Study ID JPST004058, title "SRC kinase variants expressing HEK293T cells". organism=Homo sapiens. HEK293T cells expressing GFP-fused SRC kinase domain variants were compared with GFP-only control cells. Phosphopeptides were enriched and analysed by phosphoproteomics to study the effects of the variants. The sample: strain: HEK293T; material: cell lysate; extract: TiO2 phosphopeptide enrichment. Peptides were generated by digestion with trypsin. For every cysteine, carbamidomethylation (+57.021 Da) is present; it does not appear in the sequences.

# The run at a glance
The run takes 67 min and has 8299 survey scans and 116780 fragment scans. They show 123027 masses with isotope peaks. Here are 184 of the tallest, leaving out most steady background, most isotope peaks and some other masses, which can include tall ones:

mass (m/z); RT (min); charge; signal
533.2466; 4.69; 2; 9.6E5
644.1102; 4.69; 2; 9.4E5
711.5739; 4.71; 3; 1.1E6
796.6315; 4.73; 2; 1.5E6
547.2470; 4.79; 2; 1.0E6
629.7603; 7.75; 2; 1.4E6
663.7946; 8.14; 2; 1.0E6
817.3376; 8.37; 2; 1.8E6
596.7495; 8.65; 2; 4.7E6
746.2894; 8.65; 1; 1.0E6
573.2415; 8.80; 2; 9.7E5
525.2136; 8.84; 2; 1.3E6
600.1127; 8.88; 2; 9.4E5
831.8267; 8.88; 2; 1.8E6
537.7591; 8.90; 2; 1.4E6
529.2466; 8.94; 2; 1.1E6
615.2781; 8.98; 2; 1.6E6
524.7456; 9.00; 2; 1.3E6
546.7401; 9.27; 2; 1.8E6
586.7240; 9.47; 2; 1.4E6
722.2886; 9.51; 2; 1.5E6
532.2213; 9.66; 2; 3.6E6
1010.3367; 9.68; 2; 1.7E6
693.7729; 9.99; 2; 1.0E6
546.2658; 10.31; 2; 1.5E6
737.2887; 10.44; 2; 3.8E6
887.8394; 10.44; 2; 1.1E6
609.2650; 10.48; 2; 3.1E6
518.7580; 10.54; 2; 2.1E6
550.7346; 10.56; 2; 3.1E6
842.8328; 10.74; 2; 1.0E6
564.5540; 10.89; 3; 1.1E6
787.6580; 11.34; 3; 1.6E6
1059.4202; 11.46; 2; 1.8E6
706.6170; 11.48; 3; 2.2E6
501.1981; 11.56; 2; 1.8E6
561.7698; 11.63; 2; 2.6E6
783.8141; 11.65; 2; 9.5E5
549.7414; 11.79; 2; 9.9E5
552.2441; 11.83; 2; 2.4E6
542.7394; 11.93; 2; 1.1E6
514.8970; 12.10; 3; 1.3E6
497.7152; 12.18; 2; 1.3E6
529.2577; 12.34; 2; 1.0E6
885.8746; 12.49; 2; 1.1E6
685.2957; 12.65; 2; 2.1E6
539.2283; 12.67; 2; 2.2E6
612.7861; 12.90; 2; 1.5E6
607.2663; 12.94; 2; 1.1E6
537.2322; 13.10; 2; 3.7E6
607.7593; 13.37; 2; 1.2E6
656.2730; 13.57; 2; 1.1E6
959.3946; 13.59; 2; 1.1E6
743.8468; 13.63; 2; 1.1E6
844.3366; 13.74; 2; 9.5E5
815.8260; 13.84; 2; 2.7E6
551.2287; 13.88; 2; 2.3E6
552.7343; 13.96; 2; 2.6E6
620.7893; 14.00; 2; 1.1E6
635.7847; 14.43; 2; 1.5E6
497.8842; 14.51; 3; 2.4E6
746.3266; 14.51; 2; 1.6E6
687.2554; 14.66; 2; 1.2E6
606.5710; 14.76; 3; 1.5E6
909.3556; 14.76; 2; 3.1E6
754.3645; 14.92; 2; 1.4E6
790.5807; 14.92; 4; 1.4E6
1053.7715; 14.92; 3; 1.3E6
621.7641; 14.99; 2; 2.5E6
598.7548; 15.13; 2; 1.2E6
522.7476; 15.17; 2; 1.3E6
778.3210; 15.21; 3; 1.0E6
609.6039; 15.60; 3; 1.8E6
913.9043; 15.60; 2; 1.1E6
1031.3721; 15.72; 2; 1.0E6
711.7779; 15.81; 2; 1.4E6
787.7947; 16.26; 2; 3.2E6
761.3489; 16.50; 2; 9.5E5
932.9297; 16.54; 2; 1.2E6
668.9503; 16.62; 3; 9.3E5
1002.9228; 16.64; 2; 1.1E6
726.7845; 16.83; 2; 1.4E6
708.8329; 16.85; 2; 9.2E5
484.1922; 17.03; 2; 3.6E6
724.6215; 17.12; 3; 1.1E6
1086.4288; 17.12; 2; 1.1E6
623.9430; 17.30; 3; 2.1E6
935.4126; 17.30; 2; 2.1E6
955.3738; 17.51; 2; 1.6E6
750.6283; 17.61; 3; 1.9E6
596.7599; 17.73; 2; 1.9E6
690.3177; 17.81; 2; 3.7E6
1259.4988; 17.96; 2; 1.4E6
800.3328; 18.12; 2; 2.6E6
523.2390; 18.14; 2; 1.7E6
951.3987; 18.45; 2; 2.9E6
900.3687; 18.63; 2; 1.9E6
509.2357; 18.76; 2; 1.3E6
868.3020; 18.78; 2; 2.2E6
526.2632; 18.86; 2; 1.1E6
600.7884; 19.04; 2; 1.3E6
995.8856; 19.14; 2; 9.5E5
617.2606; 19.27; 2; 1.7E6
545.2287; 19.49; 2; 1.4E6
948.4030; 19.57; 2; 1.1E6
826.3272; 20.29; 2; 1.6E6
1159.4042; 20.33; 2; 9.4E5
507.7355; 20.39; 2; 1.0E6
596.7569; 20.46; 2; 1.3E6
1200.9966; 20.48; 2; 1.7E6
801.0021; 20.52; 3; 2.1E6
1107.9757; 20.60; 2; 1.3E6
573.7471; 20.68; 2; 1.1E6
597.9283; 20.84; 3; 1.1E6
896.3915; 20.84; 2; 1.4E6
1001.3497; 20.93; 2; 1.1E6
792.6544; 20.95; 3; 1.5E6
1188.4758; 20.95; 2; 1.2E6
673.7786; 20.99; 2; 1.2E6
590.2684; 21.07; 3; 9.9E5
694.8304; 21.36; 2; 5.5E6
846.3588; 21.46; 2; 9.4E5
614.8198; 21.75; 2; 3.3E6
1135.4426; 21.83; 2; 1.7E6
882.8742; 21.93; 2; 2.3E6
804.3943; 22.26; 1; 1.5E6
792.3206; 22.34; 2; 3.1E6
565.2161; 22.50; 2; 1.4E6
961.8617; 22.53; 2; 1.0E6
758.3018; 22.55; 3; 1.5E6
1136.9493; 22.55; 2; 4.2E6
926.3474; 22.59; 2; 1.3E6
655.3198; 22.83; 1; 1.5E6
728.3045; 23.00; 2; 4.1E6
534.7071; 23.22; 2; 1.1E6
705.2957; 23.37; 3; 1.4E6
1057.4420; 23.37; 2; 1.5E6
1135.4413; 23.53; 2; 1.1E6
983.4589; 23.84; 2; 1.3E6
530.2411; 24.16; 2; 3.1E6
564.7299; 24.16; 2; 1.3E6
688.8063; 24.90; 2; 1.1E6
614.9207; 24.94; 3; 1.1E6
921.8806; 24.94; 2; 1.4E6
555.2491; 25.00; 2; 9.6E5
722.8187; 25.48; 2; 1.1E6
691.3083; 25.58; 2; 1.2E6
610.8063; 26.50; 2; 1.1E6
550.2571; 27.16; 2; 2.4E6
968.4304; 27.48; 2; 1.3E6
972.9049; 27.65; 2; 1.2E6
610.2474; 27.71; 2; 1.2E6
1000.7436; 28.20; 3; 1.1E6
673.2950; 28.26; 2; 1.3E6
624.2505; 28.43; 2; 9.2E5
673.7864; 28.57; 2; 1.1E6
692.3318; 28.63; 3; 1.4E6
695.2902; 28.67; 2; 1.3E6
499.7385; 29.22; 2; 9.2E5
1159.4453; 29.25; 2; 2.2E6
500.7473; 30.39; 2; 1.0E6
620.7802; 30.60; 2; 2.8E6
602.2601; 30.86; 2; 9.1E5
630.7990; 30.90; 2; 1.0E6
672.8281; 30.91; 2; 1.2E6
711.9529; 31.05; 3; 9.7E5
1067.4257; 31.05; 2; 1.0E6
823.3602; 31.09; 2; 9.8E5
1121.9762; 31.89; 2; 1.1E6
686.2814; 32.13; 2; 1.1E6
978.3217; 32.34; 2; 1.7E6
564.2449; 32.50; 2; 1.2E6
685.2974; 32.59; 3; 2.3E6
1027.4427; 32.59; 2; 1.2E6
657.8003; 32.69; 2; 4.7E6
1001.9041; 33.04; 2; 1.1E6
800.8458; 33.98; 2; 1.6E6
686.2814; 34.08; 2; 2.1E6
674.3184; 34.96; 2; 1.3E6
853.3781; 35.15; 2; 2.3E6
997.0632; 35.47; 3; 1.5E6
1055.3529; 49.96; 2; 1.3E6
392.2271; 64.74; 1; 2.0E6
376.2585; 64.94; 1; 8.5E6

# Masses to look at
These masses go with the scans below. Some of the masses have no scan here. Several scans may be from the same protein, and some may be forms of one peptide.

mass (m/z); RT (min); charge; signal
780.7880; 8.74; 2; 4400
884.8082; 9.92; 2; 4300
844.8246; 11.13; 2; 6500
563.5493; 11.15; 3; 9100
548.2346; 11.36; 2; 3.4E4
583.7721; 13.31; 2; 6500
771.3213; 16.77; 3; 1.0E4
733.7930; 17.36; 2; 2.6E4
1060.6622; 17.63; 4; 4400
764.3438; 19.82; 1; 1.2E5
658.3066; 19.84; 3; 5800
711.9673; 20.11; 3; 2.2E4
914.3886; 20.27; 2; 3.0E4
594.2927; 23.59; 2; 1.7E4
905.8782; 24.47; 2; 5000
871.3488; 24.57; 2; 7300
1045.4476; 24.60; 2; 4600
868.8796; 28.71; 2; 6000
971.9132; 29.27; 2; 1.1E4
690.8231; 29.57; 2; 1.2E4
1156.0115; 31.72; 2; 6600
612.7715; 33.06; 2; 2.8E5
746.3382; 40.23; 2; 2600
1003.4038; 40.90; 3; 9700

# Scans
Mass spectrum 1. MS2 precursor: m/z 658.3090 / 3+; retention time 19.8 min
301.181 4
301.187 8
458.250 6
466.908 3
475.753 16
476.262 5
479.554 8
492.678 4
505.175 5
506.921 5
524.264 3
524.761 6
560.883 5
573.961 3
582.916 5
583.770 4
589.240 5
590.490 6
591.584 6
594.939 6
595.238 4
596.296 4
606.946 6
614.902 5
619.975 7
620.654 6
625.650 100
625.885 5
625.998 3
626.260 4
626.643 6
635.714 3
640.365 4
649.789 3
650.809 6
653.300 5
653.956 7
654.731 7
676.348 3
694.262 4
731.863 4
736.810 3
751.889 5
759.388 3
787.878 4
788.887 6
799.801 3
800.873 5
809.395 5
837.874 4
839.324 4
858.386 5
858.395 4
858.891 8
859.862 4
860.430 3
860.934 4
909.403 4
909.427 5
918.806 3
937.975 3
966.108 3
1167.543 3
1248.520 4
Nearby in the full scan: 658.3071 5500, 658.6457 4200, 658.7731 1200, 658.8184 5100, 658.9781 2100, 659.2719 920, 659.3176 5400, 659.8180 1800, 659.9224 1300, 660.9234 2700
Leading candidate: GVTDTREPS[Phospho]PGSHSALPGK
Reliability: 65%
Alternatives: GVTDT[Phospho]REPSPGSHSALPGK, probability 25%
From: Centrosomal protein of 72 kDa (CEP72, Q9P209)
Peak identities for the first candidate:
  625.650 parent-H3PO4+++
  475.753 y10++
  301.187 y3+
  800.873 y15++
  589.240 b11++
  809.395 y16-H3PO4++
  751.889 y15-H3PO4++
  787.878 b16-H3PO4++
  583.770 b12-H3PO4++
  858.395 y16++

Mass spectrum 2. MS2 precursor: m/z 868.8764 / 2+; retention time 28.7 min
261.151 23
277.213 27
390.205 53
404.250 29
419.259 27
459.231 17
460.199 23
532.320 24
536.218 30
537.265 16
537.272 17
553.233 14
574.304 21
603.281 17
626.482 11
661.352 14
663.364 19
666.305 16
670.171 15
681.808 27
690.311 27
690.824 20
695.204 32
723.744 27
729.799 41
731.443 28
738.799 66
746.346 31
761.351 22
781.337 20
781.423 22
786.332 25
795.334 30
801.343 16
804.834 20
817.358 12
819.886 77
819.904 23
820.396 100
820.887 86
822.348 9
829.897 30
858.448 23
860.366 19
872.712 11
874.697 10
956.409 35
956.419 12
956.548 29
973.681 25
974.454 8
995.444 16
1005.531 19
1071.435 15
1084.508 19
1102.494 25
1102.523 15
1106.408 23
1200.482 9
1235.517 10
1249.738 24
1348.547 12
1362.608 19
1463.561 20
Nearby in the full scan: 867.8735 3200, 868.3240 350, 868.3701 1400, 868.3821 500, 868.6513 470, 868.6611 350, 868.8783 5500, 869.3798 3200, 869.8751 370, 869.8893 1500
Leading candidate: FIEFEDS[Phospho]QEQEKK
Reliability: 99%
From: C-Jun-amino-terminal kinase-interacting protein 4 (SPAG9, O60271)
Peak identities:
  819.886 parent-H3PO4++
  738.799 y11++
  390.205 b3+
  729.799 y11-H2O++
  956.409 y7+
  746.346 y12-H3PO4++
  795.334 y12++
  536.218 y8++
  404.250 y3+
  786.332 y12-H2O++
  1102.494 y9-H3PO4+
  858.448 y7-H3PO4+
  781.337 b6+
  860.366 parent-NH3++
  537.272 b4+
  666.305 b5+
  1071.435 y8+
  661.352 y5+
  1235.517 b10-H3PO4+
  1200.482 y9+

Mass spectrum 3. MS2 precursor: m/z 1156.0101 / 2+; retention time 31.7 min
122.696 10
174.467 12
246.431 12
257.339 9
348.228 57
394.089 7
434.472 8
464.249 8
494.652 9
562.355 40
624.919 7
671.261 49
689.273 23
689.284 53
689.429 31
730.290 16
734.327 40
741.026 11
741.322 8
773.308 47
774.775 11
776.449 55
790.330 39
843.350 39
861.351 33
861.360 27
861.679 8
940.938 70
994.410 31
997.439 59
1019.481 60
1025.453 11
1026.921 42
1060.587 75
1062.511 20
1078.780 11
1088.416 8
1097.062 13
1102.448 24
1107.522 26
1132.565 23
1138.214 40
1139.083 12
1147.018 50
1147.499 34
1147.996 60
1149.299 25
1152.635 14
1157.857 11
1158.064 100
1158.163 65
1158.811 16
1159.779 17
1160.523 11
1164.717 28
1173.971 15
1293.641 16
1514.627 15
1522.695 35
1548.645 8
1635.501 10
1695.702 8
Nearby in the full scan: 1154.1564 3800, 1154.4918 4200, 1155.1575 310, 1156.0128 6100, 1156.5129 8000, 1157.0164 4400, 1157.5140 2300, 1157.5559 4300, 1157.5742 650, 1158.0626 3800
Leading candidate: TSEDQQTACGTIY[Phospho]SQTLSIK
Reliability: 90%
From: Mitotic checkpoint serine/threonine-protein kinase BUB1 beta (BUB1B, O60566)
Peak identities:
  1147.996 parent-NH3++ isotope
  1019.481 y8+
  997.439 y17++
  776.449 y7+
  1147.018 parent-H2O++
  671.261 b6-H2O+
  790.330 b7+
  843.350 b8-H2O+
  1147.499 parent-NH3++
  689.429 y6+
  861.360 b8+
  1132.565 y9+
  689.273 b6+

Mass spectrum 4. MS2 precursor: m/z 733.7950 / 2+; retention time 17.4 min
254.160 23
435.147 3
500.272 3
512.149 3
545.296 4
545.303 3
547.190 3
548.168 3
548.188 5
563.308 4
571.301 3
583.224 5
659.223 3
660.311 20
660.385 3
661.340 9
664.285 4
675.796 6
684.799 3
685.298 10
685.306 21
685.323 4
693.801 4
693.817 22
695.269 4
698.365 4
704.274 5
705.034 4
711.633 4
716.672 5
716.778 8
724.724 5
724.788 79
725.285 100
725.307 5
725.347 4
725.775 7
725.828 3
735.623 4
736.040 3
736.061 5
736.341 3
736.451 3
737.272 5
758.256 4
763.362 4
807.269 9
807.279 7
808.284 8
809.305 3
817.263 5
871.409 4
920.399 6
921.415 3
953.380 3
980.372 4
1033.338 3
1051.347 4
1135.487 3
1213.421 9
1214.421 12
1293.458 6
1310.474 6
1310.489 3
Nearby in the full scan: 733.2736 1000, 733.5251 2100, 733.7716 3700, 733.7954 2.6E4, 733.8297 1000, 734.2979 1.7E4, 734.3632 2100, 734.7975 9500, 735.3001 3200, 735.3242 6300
Leading candidate: RPYQDMEY[Phospho]ER
Reliability: 90%
From: Isoform 5 of RNA-binding protein 10 (RBM10, P98175-5)
Peak identities:
  725.285 parent-NH3++
  724.788 parent-H2O++
  254.160 b2+
  660.311 b5+
  1214.421 y8+ isotope
  1213.421 y8+
  807.279 y5+
  920.399 b7+
  1293.458 y9-NH3+
  1310.474 y9+
  1033.338 y7-NH3+
  547.190 y3+
  684.799 parent-H3PO4++

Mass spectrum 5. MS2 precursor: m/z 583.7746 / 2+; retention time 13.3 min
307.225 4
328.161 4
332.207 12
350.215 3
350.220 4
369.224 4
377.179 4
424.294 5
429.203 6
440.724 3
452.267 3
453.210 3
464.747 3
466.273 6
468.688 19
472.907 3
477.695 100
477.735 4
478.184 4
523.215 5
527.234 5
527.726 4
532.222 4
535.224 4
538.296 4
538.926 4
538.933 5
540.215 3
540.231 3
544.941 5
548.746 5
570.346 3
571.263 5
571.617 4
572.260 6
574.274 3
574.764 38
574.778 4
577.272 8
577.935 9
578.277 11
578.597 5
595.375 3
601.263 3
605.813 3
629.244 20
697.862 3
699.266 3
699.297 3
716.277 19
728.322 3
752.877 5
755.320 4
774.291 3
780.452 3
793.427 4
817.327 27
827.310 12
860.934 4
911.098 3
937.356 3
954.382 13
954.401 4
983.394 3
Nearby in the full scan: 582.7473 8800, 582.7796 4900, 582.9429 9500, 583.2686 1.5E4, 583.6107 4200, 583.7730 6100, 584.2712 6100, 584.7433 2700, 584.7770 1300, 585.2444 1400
Leading candidate: LVHTSPNY[Phospho]R
Reliability: 99%
From: Probable E3 ubiquitin-protein ligase HERC1 (HERC1, Q15751)
Peak identities:
  477.695 y7++
  574.764 parent-H2O++
  817.327 y6+
  629.244 y4+
  716.277 y5+
  468.688 y7-H2O++
  954.382 y7+
  332.207 b3-H2O+
  527.234 y8++
  350.220 b3+
  538.296 b5+
  937.356 y7-NH3+

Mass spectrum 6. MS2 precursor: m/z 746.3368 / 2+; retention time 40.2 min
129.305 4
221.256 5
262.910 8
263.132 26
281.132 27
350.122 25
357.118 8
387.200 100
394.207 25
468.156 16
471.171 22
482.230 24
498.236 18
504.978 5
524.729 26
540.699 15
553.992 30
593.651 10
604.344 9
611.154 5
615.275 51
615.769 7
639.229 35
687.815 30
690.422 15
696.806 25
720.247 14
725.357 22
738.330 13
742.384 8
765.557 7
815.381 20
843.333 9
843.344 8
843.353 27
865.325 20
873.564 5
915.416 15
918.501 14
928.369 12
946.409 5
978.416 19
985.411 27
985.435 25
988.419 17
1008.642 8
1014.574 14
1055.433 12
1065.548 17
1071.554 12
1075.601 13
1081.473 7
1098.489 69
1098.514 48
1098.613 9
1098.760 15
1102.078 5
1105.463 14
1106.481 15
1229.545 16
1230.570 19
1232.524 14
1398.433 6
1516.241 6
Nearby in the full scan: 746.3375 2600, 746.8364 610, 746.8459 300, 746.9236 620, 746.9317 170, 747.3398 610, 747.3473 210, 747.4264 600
Leading candidate: VYMLY[Phospho]NLQPDR
Reliability: 99%
From: DNA-directed RNA polymerase III subunit RPC6 (POLR3F, Q9H1D9)
Peak identities:
  387.200 y3+
  1098.489 y8+
  615.275 y9++
  985.411 y7+
  696.806 y10++
  725.357 y6-NH3+
  498.236 y4-NH3+
  1229.545 y9+
  1105.463 b8+
  742.384 y6+
  1081.473 y8-NH3+

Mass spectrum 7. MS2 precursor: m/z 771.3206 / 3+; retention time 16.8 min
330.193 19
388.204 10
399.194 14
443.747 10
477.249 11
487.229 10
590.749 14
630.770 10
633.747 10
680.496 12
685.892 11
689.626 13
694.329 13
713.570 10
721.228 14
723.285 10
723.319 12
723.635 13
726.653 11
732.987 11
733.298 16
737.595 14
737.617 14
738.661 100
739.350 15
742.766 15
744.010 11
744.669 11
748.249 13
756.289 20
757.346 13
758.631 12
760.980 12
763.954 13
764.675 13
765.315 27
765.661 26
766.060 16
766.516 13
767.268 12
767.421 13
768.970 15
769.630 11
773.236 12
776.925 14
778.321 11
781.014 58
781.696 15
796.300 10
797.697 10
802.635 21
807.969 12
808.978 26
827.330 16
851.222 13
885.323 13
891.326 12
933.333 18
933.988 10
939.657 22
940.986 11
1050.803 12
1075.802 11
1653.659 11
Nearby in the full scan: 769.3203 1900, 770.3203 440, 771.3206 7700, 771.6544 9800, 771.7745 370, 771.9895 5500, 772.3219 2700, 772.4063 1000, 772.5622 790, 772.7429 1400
Leading candidate: not identified

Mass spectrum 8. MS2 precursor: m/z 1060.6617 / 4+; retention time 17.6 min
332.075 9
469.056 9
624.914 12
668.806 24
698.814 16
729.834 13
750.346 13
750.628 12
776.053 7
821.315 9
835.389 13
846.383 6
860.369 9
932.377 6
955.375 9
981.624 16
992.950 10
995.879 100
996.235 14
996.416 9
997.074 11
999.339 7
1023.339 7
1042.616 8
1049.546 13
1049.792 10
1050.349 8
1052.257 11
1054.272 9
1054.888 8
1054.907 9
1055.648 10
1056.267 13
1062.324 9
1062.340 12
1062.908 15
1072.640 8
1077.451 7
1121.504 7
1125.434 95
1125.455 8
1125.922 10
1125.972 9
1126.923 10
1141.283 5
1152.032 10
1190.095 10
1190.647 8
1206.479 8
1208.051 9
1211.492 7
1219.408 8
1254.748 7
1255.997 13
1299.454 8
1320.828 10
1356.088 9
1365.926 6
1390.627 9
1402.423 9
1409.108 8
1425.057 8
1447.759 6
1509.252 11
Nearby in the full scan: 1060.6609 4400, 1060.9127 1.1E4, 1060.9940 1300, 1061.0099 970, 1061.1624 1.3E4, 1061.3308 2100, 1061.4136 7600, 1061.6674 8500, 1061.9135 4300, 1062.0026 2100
Leading candidate: unidentified

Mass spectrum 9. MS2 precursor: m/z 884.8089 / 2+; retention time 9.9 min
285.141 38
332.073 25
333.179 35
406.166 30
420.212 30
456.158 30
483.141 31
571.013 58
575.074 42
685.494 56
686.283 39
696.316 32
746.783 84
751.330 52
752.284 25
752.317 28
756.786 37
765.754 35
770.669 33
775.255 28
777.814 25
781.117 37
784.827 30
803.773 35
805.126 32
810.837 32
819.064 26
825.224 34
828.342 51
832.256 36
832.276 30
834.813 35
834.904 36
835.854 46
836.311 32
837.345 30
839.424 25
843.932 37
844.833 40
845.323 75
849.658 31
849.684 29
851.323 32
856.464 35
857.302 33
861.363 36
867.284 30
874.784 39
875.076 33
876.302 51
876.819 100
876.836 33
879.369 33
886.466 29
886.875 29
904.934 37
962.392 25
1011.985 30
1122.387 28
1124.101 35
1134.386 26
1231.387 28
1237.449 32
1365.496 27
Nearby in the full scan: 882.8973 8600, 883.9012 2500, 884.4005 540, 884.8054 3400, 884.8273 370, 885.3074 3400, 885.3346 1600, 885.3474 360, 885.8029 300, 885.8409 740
Leading candidate: YGGS[Phospho]HY[Phospho]SSSGYSNSR
Reliability: 20%
Alternatives: YGGSHY[Phospho]SSSGY[Phospho]SNSR, probability 5%; YGGSHY[Phospho]S[Phospho]SSGYSNSR, probability 5%; YGGS[Phospho]HYSSSGY[Phospho]SNSR, probability 5%
From: Serine/arginine-rich splicing factor 8 (SRSF8, Q9BRL6), if the peptide is right
Peak identities for the first candidate:
  876.302 parent-NH3++
  765.754 y13-H2O++

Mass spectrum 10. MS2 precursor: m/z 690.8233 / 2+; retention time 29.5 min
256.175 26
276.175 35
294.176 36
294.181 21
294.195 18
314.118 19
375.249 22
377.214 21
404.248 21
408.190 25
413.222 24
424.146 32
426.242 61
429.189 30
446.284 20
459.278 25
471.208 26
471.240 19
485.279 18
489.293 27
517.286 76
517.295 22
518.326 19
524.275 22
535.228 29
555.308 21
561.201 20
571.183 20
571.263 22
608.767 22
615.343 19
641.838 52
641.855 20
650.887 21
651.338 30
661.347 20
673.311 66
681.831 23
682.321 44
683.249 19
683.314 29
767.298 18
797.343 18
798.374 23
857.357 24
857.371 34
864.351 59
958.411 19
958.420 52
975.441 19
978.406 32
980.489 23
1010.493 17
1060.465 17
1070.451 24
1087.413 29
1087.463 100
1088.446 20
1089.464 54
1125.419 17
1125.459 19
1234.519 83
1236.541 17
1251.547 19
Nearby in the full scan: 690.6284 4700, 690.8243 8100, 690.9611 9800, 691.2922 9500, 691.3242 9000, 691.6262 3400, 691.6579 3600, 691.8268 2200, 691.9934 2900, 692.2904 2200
Leading candidate: RVFNPY[Phospho]TEFK
Reliability: 99%
From: EF-hand domain-containing protein D2 (EFHD2, Q96C19)
Peak identities:
  1087.463 b8+
  1234.519 b9+
  517.286 b4+
  864.351 y6+
  641.838 parent-H3PO4++
  958.420 b7+
  682.321 parent-NH3++
  857.371 b6+
  978.406 y7+
  429.189 b6++
  535.228 b8-H2O++
  489.293 a4+
  256.175 b2+
  471.208 b7-NH3++
  1070.451 b8-NH3+
  375.249 a3+
  608.767 b9-H2O++
  524.275 y4+
  294.181 y2+
  571.183 internal PY[Phospho]TE
  1125.459 y8+
  767.298 y5+

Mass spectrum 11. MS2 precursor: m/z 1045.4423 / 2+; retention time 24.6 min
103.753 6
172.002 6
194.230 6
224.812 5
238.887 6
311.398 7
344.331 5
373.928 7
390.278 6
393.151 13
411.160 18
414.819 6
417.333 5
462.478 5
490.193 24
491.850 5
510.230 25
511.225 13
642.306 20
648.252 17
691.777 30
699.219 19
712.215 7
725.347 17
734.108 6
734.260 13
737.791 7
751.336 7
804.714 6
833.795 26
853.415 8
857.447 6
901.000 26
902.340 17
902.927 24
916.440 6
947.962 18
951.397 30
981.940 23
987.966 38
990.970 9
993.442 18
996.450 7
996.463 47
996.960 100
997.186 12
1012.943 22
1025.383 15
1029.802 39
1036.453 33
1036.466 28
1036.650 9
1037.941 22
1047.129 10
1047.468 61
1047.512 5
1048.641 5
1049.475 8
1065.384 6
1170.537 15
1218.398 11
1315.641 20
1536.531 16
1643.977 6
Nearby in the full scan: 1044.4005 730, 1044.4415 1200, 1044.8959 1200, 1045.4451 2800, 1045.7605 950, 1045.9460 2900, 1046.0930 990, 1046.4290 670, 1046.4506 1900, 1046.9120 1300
Leading candidate: STPSHGS[Phospho]VSSLNSTGSLS[Phospho]PK
Reliability: 65%
Alternatives: STPSHGSVS[Phospho]SLNSTGSLS[Phospho]PK, probability 10%
From: Epidermal growth factor receptor substrate 15-like 1 (EPS15L1, Q9UBC2), if the peptide is right
Peak identities for the first candidate:
  996.960 parent-H3PO4++ isotope
  996.463 parent-H3PO4++
  1036.453 parent-H2O++
  951.397 y18++
  510.230 b5+
  411.160 y3+
  902.340 b9-H2O+
  1170.537 y11+
  393.151 y3-H2O+
  734.260 b7+
  751.336 y7-H2O+

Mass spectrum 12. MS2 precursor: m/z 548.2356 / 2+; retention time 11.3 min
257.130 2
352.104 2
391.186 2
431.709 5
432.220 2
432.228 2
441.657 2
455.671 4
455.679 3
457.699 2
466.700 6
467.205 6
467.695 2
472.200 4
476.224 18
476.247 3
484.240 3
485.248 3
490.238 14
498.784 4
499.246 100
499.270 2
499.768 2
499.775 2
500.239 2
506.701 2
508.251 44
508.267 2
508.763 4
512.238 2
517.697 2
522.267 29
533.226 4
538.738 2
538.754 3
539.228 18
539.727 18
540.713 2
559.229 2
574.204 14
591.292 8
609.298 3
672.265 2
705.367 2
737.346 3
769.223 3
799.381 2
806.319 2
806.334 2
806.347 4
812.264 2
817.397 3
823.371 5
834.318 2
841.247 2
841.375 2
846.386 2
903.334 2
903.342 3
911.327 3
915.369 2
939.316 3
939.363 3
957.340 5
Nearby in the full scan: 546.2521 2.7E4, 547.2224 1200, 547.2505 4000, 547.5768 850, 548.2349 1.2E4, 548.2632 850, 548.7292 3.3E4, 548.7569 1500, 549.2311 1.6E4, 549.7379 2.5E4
Leading candidate: YSRS[Phospho]PYSR
Reliability: 60%
Alternatives: YS[Phospho]RSPYSR, probability 30%
From: Serine/arginine-rich splicing factor 8 (SRSF8, Q9BRL6)
Peak identities for the first candidate:
  499.246 parent-H3PO4++
  522.267 y4+
  539.727 parent-NH3++
  539.228 parent-H2O++
  476.224 b4-H3PO4+
  574.204 b4+
  591.292 y5-H3PO4+
  467.205 y7++ isotope
  466.700 y7++
  823.371 b7-H3PO4+
  903.342 b7-H2O+
  834.318 b6+
  457.699 y7-H2O++
  915.369 y7-NH3+
  806.319 a6+

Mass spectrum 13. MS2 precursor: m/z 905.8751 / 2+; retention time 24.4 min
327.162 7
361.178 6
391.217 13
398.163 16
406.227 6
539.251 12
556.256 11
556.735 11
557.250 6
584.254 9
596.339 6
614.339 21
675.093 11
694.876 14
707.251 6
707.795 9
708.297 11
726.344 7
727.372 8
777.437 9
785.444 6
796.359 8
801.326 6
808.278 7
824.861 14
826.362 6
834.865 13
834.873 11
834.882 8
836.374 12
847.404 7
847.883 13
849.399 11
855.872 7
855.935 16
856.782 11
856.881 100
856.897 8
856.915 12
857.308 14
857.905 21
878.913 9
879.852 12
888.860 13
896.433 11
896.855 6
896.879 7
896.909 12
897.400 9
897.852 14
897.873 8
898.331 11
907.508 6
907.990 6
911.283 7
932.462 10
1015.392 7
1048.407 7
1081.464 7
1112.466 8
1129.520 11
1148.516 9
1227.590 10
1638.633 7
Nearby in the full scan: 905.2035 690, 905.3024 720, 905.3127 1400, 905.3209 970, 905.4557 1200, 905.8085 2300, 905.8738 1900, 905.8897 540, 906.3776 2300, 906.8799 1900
Leading candidate: [Gln->pyro-Glu]-QNTAWDTETS[Phospho]PRGER
Reliability: 80%
From: Trinucleotide repeat-containing gene 6A protein (TNRC6A, Q8NDV7), if the peptide is right
Peak identities:
  856.881 parent-H3PO4++
  614.339 y5+
  398.163 b4+
  1129.520 y10-H3PO4+
  556.735 y9++
  584.254 b5+
  1112.466 y9+
  896.879 parent-H2O++
  361.178 y3+

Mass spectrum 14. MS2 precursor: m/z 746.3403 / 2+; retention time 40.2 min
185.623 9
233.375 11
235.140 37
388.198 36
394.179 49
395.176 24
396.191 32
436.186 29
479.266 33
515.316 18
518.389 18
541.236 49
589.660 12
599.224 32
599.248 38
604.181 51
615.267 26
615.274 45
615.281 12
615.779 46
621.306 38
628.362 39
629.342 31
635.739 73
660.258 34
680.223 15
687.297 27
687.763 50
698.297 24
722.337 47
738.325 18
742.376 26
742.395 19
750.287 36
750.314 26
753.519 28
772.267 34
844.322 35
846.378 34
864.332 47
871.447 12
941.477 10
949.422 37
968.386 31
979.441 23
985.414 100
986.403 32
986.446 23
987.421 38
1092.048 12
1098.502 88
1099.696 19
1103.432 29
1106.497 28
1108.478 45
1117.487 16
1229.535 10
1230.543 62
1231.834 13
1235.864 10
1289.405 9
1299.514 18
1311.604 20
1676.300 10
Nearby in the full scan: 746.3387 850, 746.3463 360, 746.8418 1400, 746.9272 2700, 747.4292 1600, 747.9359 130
The same precursor as scan 6 and at about the same time. Recurring here: that scan's y6+, y7+, y8+, y9+ and y9++.
Leading candidate: VYMLY[Phospho]NLQPDR
Reliability: 99%
From: DNA-directed RNA polymerase III subunit RPC6 (POLR3F, Q9H1D9)
Peak identities:
  985.414 y7+
  1098.502 y8+
  394.179 b3+
  541.236 y8-NH3++
  864.332 b6+
  615.779 y9++ isotope
  615.274 y9++
  235.140 a2+
  750.287 b5+
  599.224 internal Y[Phospho]NLQ
  968.386 y7-NH3+
  742.376 y6+
  1229.535 y9+

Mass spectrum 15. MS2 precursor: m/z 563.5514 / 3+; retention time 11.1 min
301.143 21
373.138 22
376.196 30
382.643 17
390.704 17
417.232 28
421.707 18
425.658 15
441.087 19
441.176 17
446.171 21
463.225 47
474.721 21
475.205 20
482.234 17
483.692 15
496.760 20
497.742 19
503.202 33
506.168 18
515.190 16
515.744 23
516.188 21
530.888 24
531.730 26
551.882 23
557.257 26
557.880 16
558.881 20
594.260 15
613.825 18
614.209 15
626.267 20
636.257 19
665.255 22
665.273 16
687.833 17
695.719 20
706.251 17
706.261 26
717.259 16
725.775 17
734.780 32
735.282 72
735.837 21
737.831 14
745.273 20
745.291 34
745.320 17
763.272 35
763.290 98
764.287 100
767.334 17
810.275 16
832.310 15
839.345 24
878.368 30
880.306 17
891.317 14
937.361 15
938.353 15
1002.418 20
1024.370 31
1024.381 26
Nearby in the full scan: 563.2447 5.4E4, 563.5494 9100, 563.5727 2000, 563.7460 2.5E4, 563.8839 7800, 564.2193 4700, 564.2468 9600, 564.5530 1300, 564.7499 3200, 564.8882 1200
Leading candidate: YGGSHYSSSGY[Phospho]SNSR
Reliability: 99%
From: Serine/arginine-rich splicing factor 8 (SRSF8, Q9BRL6)
Peak identities:
  763.290 y14++
  463.225 y4+
  763.272 y6+
  734.780 y13++
  1024.370 y9+
  376.196 y3+
  706.261 y12++
  530.888 parent-H3PO4+++
  839.345 b8+
  373.138 y6-H2O++
  745.273 y6-H2O+
  706.251 y5+
  725.775 y13-H2O++
  557.880 parent-NH3+++
  665.273 b6+
  425.658 y7++
  832.310 y7-H2O+

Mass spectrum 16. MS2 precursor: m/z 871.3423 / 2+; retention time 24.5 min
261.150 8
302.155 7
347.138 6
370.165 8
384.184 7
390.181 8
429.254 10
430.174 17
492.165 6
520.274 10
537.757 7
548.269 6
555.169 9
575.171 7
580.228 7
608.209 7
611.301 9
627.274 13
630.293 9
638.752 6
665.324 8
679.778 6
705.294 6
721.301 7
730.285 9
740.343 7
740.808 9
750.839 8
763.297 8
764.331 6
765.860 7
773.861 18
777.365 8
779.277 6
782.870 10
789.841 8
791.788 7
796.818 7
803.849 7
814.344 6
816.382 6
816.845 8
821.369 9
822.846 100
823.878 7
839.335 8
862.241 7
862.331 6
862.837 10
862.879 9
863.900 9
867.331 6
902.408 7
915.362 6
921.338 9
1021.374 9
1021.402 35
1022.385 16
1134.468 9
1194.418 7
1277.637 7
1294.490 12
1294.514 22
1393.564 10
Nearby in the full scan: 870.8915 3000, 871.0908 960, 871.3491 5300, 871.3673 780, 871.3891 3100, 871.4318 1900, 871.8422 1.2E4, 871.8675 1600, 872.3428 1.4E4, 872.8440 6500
Leading candidate: TCSVCITEY[Phospho]TEGNK
Reliability: 85%
From: E3 ubiquitin-protein ligase RLIM (RLIM, Q9NVW2)
Peak identities:
  430.174 b4-H2O+
  1294.490 y10+
  862.837 parent-NH3++
  1393.564 y11+
  1021.374 y8+
  1134.468 y9+
  740.808 y12++
  608.209 b5+
  1194.418 b9+
  721.301 b6+
  638.752 y10-H2O++
  862.331 parent-H2O++
  548.269 y5+

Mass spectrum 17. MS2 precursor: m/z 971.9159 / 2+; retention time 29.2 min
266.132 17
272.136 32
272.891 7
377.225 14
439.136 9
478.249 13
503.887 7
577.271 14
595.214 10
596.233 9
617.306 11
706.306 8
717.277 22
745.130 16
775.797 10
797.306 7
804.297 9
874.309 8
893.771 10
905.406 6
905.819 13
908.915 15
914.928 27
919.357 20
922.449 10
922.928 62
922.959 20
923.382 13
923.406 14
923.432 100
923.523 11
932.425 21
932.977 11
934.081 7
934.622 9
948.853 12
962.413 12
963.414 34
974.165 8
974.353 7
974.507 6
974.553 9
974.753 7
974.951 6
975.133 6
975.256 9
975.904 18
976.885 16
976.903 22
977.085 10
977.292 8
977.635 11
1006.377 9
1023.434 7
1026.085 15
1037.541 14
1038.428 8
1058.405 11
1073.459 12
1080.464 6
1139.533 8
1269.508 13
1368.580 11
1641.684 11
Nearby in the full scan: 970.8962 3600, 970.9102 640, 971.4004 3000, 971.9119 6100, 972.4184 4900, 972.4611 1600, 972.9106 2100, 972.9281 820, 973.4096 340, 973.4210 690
Leading candidate: RDS[Phospho]GVGSGLEAQESWER
Reliability: 70%
Alternatives: RDSGVGS[Phospho]GLEAQESWER, probability 20%
From: Sterol regulatory element-binding protein cleavage-activating protein (SCAP, Q12770)
Peak identities for the first candidate:
  922.928 parent-H3PO4++
  963.414 parent-NH3++
  272.136 b2+
  577.271 y4+
  595.214 b5+
  439.136 b3+
  1139.533 b12-H3PO4+
  706.306 y5+
  1038.428 b10+
  905.406 y7+

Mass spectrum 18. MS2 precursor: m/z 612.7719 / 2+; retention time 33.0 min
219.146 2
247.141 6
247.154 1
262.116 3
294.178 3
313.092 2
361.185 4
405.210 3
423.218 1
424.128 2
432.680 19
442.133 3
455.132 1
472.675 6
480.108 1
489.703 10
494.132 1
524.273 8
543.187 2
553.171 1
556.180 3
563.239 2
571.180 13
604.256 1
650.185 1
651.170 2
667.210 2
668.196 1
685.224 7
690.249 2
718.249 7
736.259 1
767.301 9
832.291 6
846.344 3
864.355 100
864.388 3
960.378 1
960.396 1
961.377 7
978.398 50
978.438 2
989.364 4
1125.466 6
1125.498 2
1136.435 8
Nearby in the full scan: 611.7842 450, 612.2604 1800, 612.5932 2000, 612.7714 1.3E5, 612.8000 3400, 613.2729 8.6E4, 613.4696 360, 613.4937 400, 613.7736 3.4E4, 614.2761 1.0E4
Against scan 10, this peptide measures about 156.10 Da lighter. Recurring here: scan 10's y2+, y4+, y5+, y6+, y7+ and y8+. Moved by the same mass: that scan's b4+ to 361.185 (b3+ here).
Leading candidate: VFNPY[Phospho]TEFK
Reliability: 99%
From: EF-hand domain-containing protein D2 (EFHD2, Q96C19)
Peak identities:
  864.355 y6+
  978.398 y7+
  432.680 y6++
  571.180 internal PY[Phospho]TE
  489.703 y7++
  767.301 y5+
  524.273 y4+
  718.249 internal PY[Phospho]TEF
  961.377 y7-NH3+
  247.141 b2+
  1125.466 y8+
  361.185 b3+
  294.178 y2+
  405.210 y3-H2O+
  556.180 internal NPY[Phospho]T
  846.344 y6-H2O+
  563.239 y8++
  219.146 a2+
  604.256 parent-NH3++
  960.378 y7-H2O+
  423.218 y3+
  455.132 internal NPY[Phospho]

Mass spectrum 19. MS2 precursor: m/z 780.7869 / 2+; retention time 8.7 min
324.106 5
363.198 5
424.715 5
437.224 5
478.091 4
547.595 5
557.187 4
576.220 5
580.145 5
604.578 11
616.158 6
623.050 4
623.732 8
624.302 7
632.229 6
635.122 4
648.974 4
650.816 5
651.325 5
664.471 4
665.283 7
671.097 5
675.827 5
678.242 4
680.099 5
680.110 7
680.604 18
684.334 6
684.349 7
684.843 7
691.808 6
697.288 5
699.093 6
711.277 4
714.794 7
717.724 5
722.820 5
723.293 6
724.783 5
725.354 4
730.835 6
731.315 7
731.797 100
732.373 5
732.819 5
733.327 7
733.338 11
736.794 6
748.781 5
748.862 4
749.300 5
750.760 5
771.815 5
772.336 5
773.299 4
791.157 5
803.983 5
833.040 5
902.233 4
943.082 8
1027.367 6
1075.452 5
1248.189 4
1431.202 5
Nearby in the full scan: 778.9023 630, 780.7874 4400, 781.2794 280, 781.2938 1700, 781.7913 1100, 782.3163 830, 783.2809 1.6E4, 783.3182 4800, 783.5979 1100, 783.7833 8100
Leading candidate: S[Phospho]RSES[Phospho]ETSTM[Oxidation]AAK
Reliability: 40%
Alternatives: S[Phospho]RS[Phospho]ESETSTM[Oxidation]AAK, probability 35%; S[Phospho]RSESET[Phospho]STM[Oxidation]AAK, probability 10%
From: Protein ARK2N (ARK2N, Q96B23), if the peptide is right
Peak identities for the first candidate:
  731.797 parent-H3PO4++
  665.283 y12-CH4SO++
  624.302 y6+
  1027.367 b9-H3PO4+
  697.288 y12++
  324.106 b2+
  725.354 y7+

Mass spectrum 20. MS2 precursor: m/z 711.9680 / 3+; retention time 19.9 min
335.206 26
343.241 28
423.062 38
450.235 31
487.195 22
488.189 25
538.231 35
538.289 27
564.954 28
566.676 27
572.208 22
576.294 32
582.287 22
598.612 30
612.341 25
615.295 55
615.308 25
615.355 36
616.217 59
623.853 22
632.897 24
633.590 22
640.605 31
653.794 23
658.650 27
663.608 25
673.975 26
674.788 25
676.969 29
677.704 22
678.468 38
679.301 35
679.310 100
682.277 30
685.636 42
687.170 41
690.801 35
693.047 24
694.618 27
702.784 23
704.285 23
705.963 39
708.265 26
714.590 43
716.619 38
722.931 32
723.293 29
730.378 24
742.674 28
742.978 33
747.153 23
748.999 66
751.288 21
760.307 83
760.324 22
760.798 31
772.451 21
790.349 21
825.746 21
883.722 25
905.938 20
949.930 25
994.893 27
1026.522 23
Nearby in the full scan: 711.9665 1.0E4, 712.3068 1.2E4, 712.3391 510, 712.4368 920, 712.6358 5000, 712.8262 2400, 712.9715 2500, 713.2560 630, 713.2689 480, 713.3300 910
Leading candidate: not identified

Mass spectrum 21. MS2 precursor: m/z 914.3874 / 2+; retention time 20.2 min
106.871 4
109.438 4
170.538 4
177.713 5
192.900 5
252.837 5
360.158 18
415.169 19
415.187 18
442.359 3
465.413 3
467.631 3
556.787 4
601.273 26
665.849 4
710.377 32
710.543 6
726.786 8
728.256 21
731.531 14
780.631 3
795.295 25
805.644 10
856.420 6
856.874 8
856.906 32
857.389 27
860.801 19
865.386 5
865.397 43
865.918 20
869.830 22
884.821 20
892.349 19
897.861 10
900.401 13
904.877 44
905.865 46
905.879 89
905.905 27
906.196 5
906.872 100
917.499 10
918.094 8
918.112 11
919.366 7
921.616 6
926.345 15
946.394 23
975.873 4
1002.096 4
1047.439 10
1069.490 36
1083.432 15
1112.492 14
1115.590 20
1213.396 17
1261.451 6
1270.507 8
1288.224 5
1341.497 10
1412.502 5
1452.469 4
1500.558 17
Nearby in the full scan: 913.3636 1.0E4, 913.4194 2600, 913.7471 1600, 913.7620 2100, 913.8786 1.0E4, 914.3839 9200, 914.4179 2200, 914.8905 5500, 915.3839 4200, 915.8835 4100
Leading candidate: QNTAWDTETS[Phospho]PRGER
Reliability: 90%
From: Trinucleotide repeat-containing gene 6A protein (TNRC6A, Q8NDV7)
Peak identities:
  905.879 parent-NH3++
  865.397 parent-H3PO4++
  601.273 b5+
  946.394 b8+
  415.187 b4+
  1112.492 y9+
  1047.439 b9+

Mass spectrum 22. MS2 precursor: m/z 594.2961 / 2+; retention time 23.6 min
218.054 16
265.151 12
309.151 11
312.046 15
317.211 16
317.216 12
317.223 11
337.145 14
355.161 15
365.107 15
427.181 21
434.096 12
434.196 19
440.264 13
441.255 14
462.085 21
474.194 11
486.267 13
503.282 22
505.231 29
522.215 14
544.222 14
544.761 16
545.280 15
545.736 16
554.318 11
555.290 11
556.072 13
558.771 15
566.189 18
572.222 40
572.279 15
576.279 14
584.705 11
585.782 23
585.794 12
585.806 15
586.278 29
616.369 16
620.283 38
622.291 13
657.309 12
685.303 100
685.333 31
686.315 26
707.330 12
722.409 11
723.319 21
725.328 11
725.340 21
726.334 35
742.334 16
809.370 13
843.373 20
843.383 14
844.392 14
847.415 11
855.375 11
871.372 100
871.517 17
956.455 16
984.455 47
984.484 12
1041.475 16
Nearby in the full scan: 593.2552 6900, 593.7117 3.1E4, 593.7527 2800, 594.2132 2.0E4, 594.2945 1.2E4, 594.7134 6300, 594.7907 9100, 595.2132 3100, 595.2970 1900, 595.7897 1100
Leading candidate: RY[Phospho]TAIGELGK
Reliability: 99%
From: Pseudouridylate synthase TRUB1 (TRUB1, Q8WWH5)
Peak identities:
  685.303 b5+
  871.372 b7+
  984.455 b8+
  572.222 b4+
  585.782 parent-NH3++
  503.282 y5+
  427.181 b7-H2O++
  843.373 a7+
  956.455 a8+
  1041.475 b9+
  742.334 b6+
  616.369 y6+
  317.216 y3+
  657.309 a5+

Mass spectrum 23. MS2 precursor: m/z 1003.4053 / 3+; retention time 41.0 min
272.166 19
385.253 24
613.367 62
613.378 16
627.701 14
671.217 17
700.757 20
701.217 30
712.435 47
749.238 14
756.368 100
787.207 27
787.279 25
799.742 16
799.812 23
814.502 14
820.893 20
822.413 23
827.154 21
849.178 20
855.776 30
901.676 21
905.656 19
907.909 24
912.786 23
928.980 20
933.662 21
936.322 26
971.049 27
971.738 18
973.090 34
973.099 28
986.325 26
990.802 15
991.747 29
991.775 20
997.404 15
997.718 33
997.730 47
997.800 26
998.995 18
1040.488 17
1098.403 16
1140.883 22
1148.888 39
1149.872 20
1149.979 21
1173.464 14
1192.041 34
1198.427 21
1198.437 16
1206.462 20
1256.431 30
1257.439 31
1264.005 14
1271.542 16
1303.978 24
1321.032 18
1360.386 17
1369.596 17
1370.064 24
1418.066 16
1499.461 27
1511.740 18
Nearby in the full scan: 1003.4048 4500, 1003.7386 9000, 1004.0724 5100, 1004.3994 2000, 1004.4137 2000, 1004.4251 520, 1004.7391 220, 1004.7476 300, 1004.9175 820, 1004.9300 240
Leading candidate: HS[Phospho]TSGTDEGEDGDEPDDGSNDVVDLLPR
Reliability: 30%
Alternatives: HSTS[Phospho]GTDEGEDGDEPDDGSNDVVDLLPR, probability 30%; HSTSGT[Phospho]DEGEDGDEPDDGSNDVVDLLPR, probability 15%; HST[Phospho]SGTDEGEDGDEPDDGSNDVVDLLPR, probability 15%
From: Cytoskeleton-associated protein 5 (CKAP5, Q14008)
Peak identities for the first candidate:
  756.368 y14++
  613.367 y5+
  712.435 y6+
  997.730 parent-NH3+++
  1148.888 b22++
  1303.978 b25-NH3++
  385.253 y3+
  912.786 b17++
  1198.427 b23++
  820.893 y15++
  1511.740 y14+
  1098.403 b11-H3PO4+
  997.404 parent-H2O+++
  749.238 b14++

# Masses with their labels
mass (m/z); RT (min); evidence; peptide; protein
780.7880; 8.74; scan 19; S[Phospho]RSES[Phospho]ETSTM[Oxidation]AAK (only a guess); ARK2N, if the peptide is right
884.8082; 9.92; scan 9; YGGS[Phospho]HY[Phospho]SSSGYSNSR (only a guess); SRSF8, if the peptide is right
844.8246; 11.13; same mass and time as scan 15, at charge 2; YGGSHYSSSGY[Phospho]SNSR; SRSF8
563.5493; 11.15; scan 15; YGGSHYSSSGY[Phospho]SNSR; SRSF8
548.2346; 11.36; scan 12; YSRS[Phospho]PYSR (site uncertain); SRSF8
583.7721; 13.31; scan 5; LVHTSPNY[Phospho]R; HERC1
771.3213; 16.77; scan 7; unknown; -
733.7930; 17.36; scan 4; RPYQDMEY[Phospho]ER; RBM10
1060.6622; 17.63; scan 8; unknown; -
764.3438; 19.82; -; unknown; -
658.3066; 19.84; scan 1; GVTDTREPS[Phospho]PGSHSALPGK (site uncertain); CEP72
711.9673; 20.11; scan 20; unknown; -
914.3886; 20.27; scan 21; QNTAWDTETS[Phospho]PRGER; TNRC6A
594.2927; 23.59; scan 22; RY[Phospho]TAIGELGK; TRUB1
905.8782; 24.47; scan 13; [Gln->pyro-Glu]-QNTAWDTETS[Phospho]PRGER (uncertain); TNRC6A, if the peptide is right
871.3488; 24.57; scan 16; TCSVCITEY[Phospho]TEGNK; RLIM
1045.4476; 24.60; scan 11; STPSHGS[Phospho]VSSLNSTGSLS[Phospho]PK (uncertain); EPS15L1, if the peptide is right
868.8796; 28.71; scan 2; FIEFEDS[Phospho]QEQEKK; SPAG9
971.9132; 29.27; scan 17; RDS[Phospho]GVGSGLEAQESWER (site uncertain); SCAP
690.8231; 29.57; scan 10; RVFNPY[Phospho]TEFK; EFHD2
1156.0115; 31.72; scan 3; TSEDQQTACGTIY[Phospho]SQTLSIK; BUB1B
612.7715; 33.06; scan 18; VFNPY[Phospho]TEFK; EFHD2
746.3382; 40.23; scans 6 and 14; VYMLY[Phospho]NLQPDR; POLR3F
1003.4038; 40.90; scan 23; HS[Phospho]TSGTDEGEDGDEPDDGSNDVVDLLPR (site uncertain); CKAP5

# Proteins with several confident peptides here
- Scans 10 and 18: 2 peptides of EF-hand domain-containing protein D2 (EFHD2, Q96C19). These scans cover residues 78-87 of its 240 residues.
- Scans 12 and 15: 2 peptides of Serine/arginine-rich splicing factor 8 (SRSF8, Q9BRL6). These scans cover residues 155-162 and 185-199 of its 282 residues. Scan 9 may belong here too.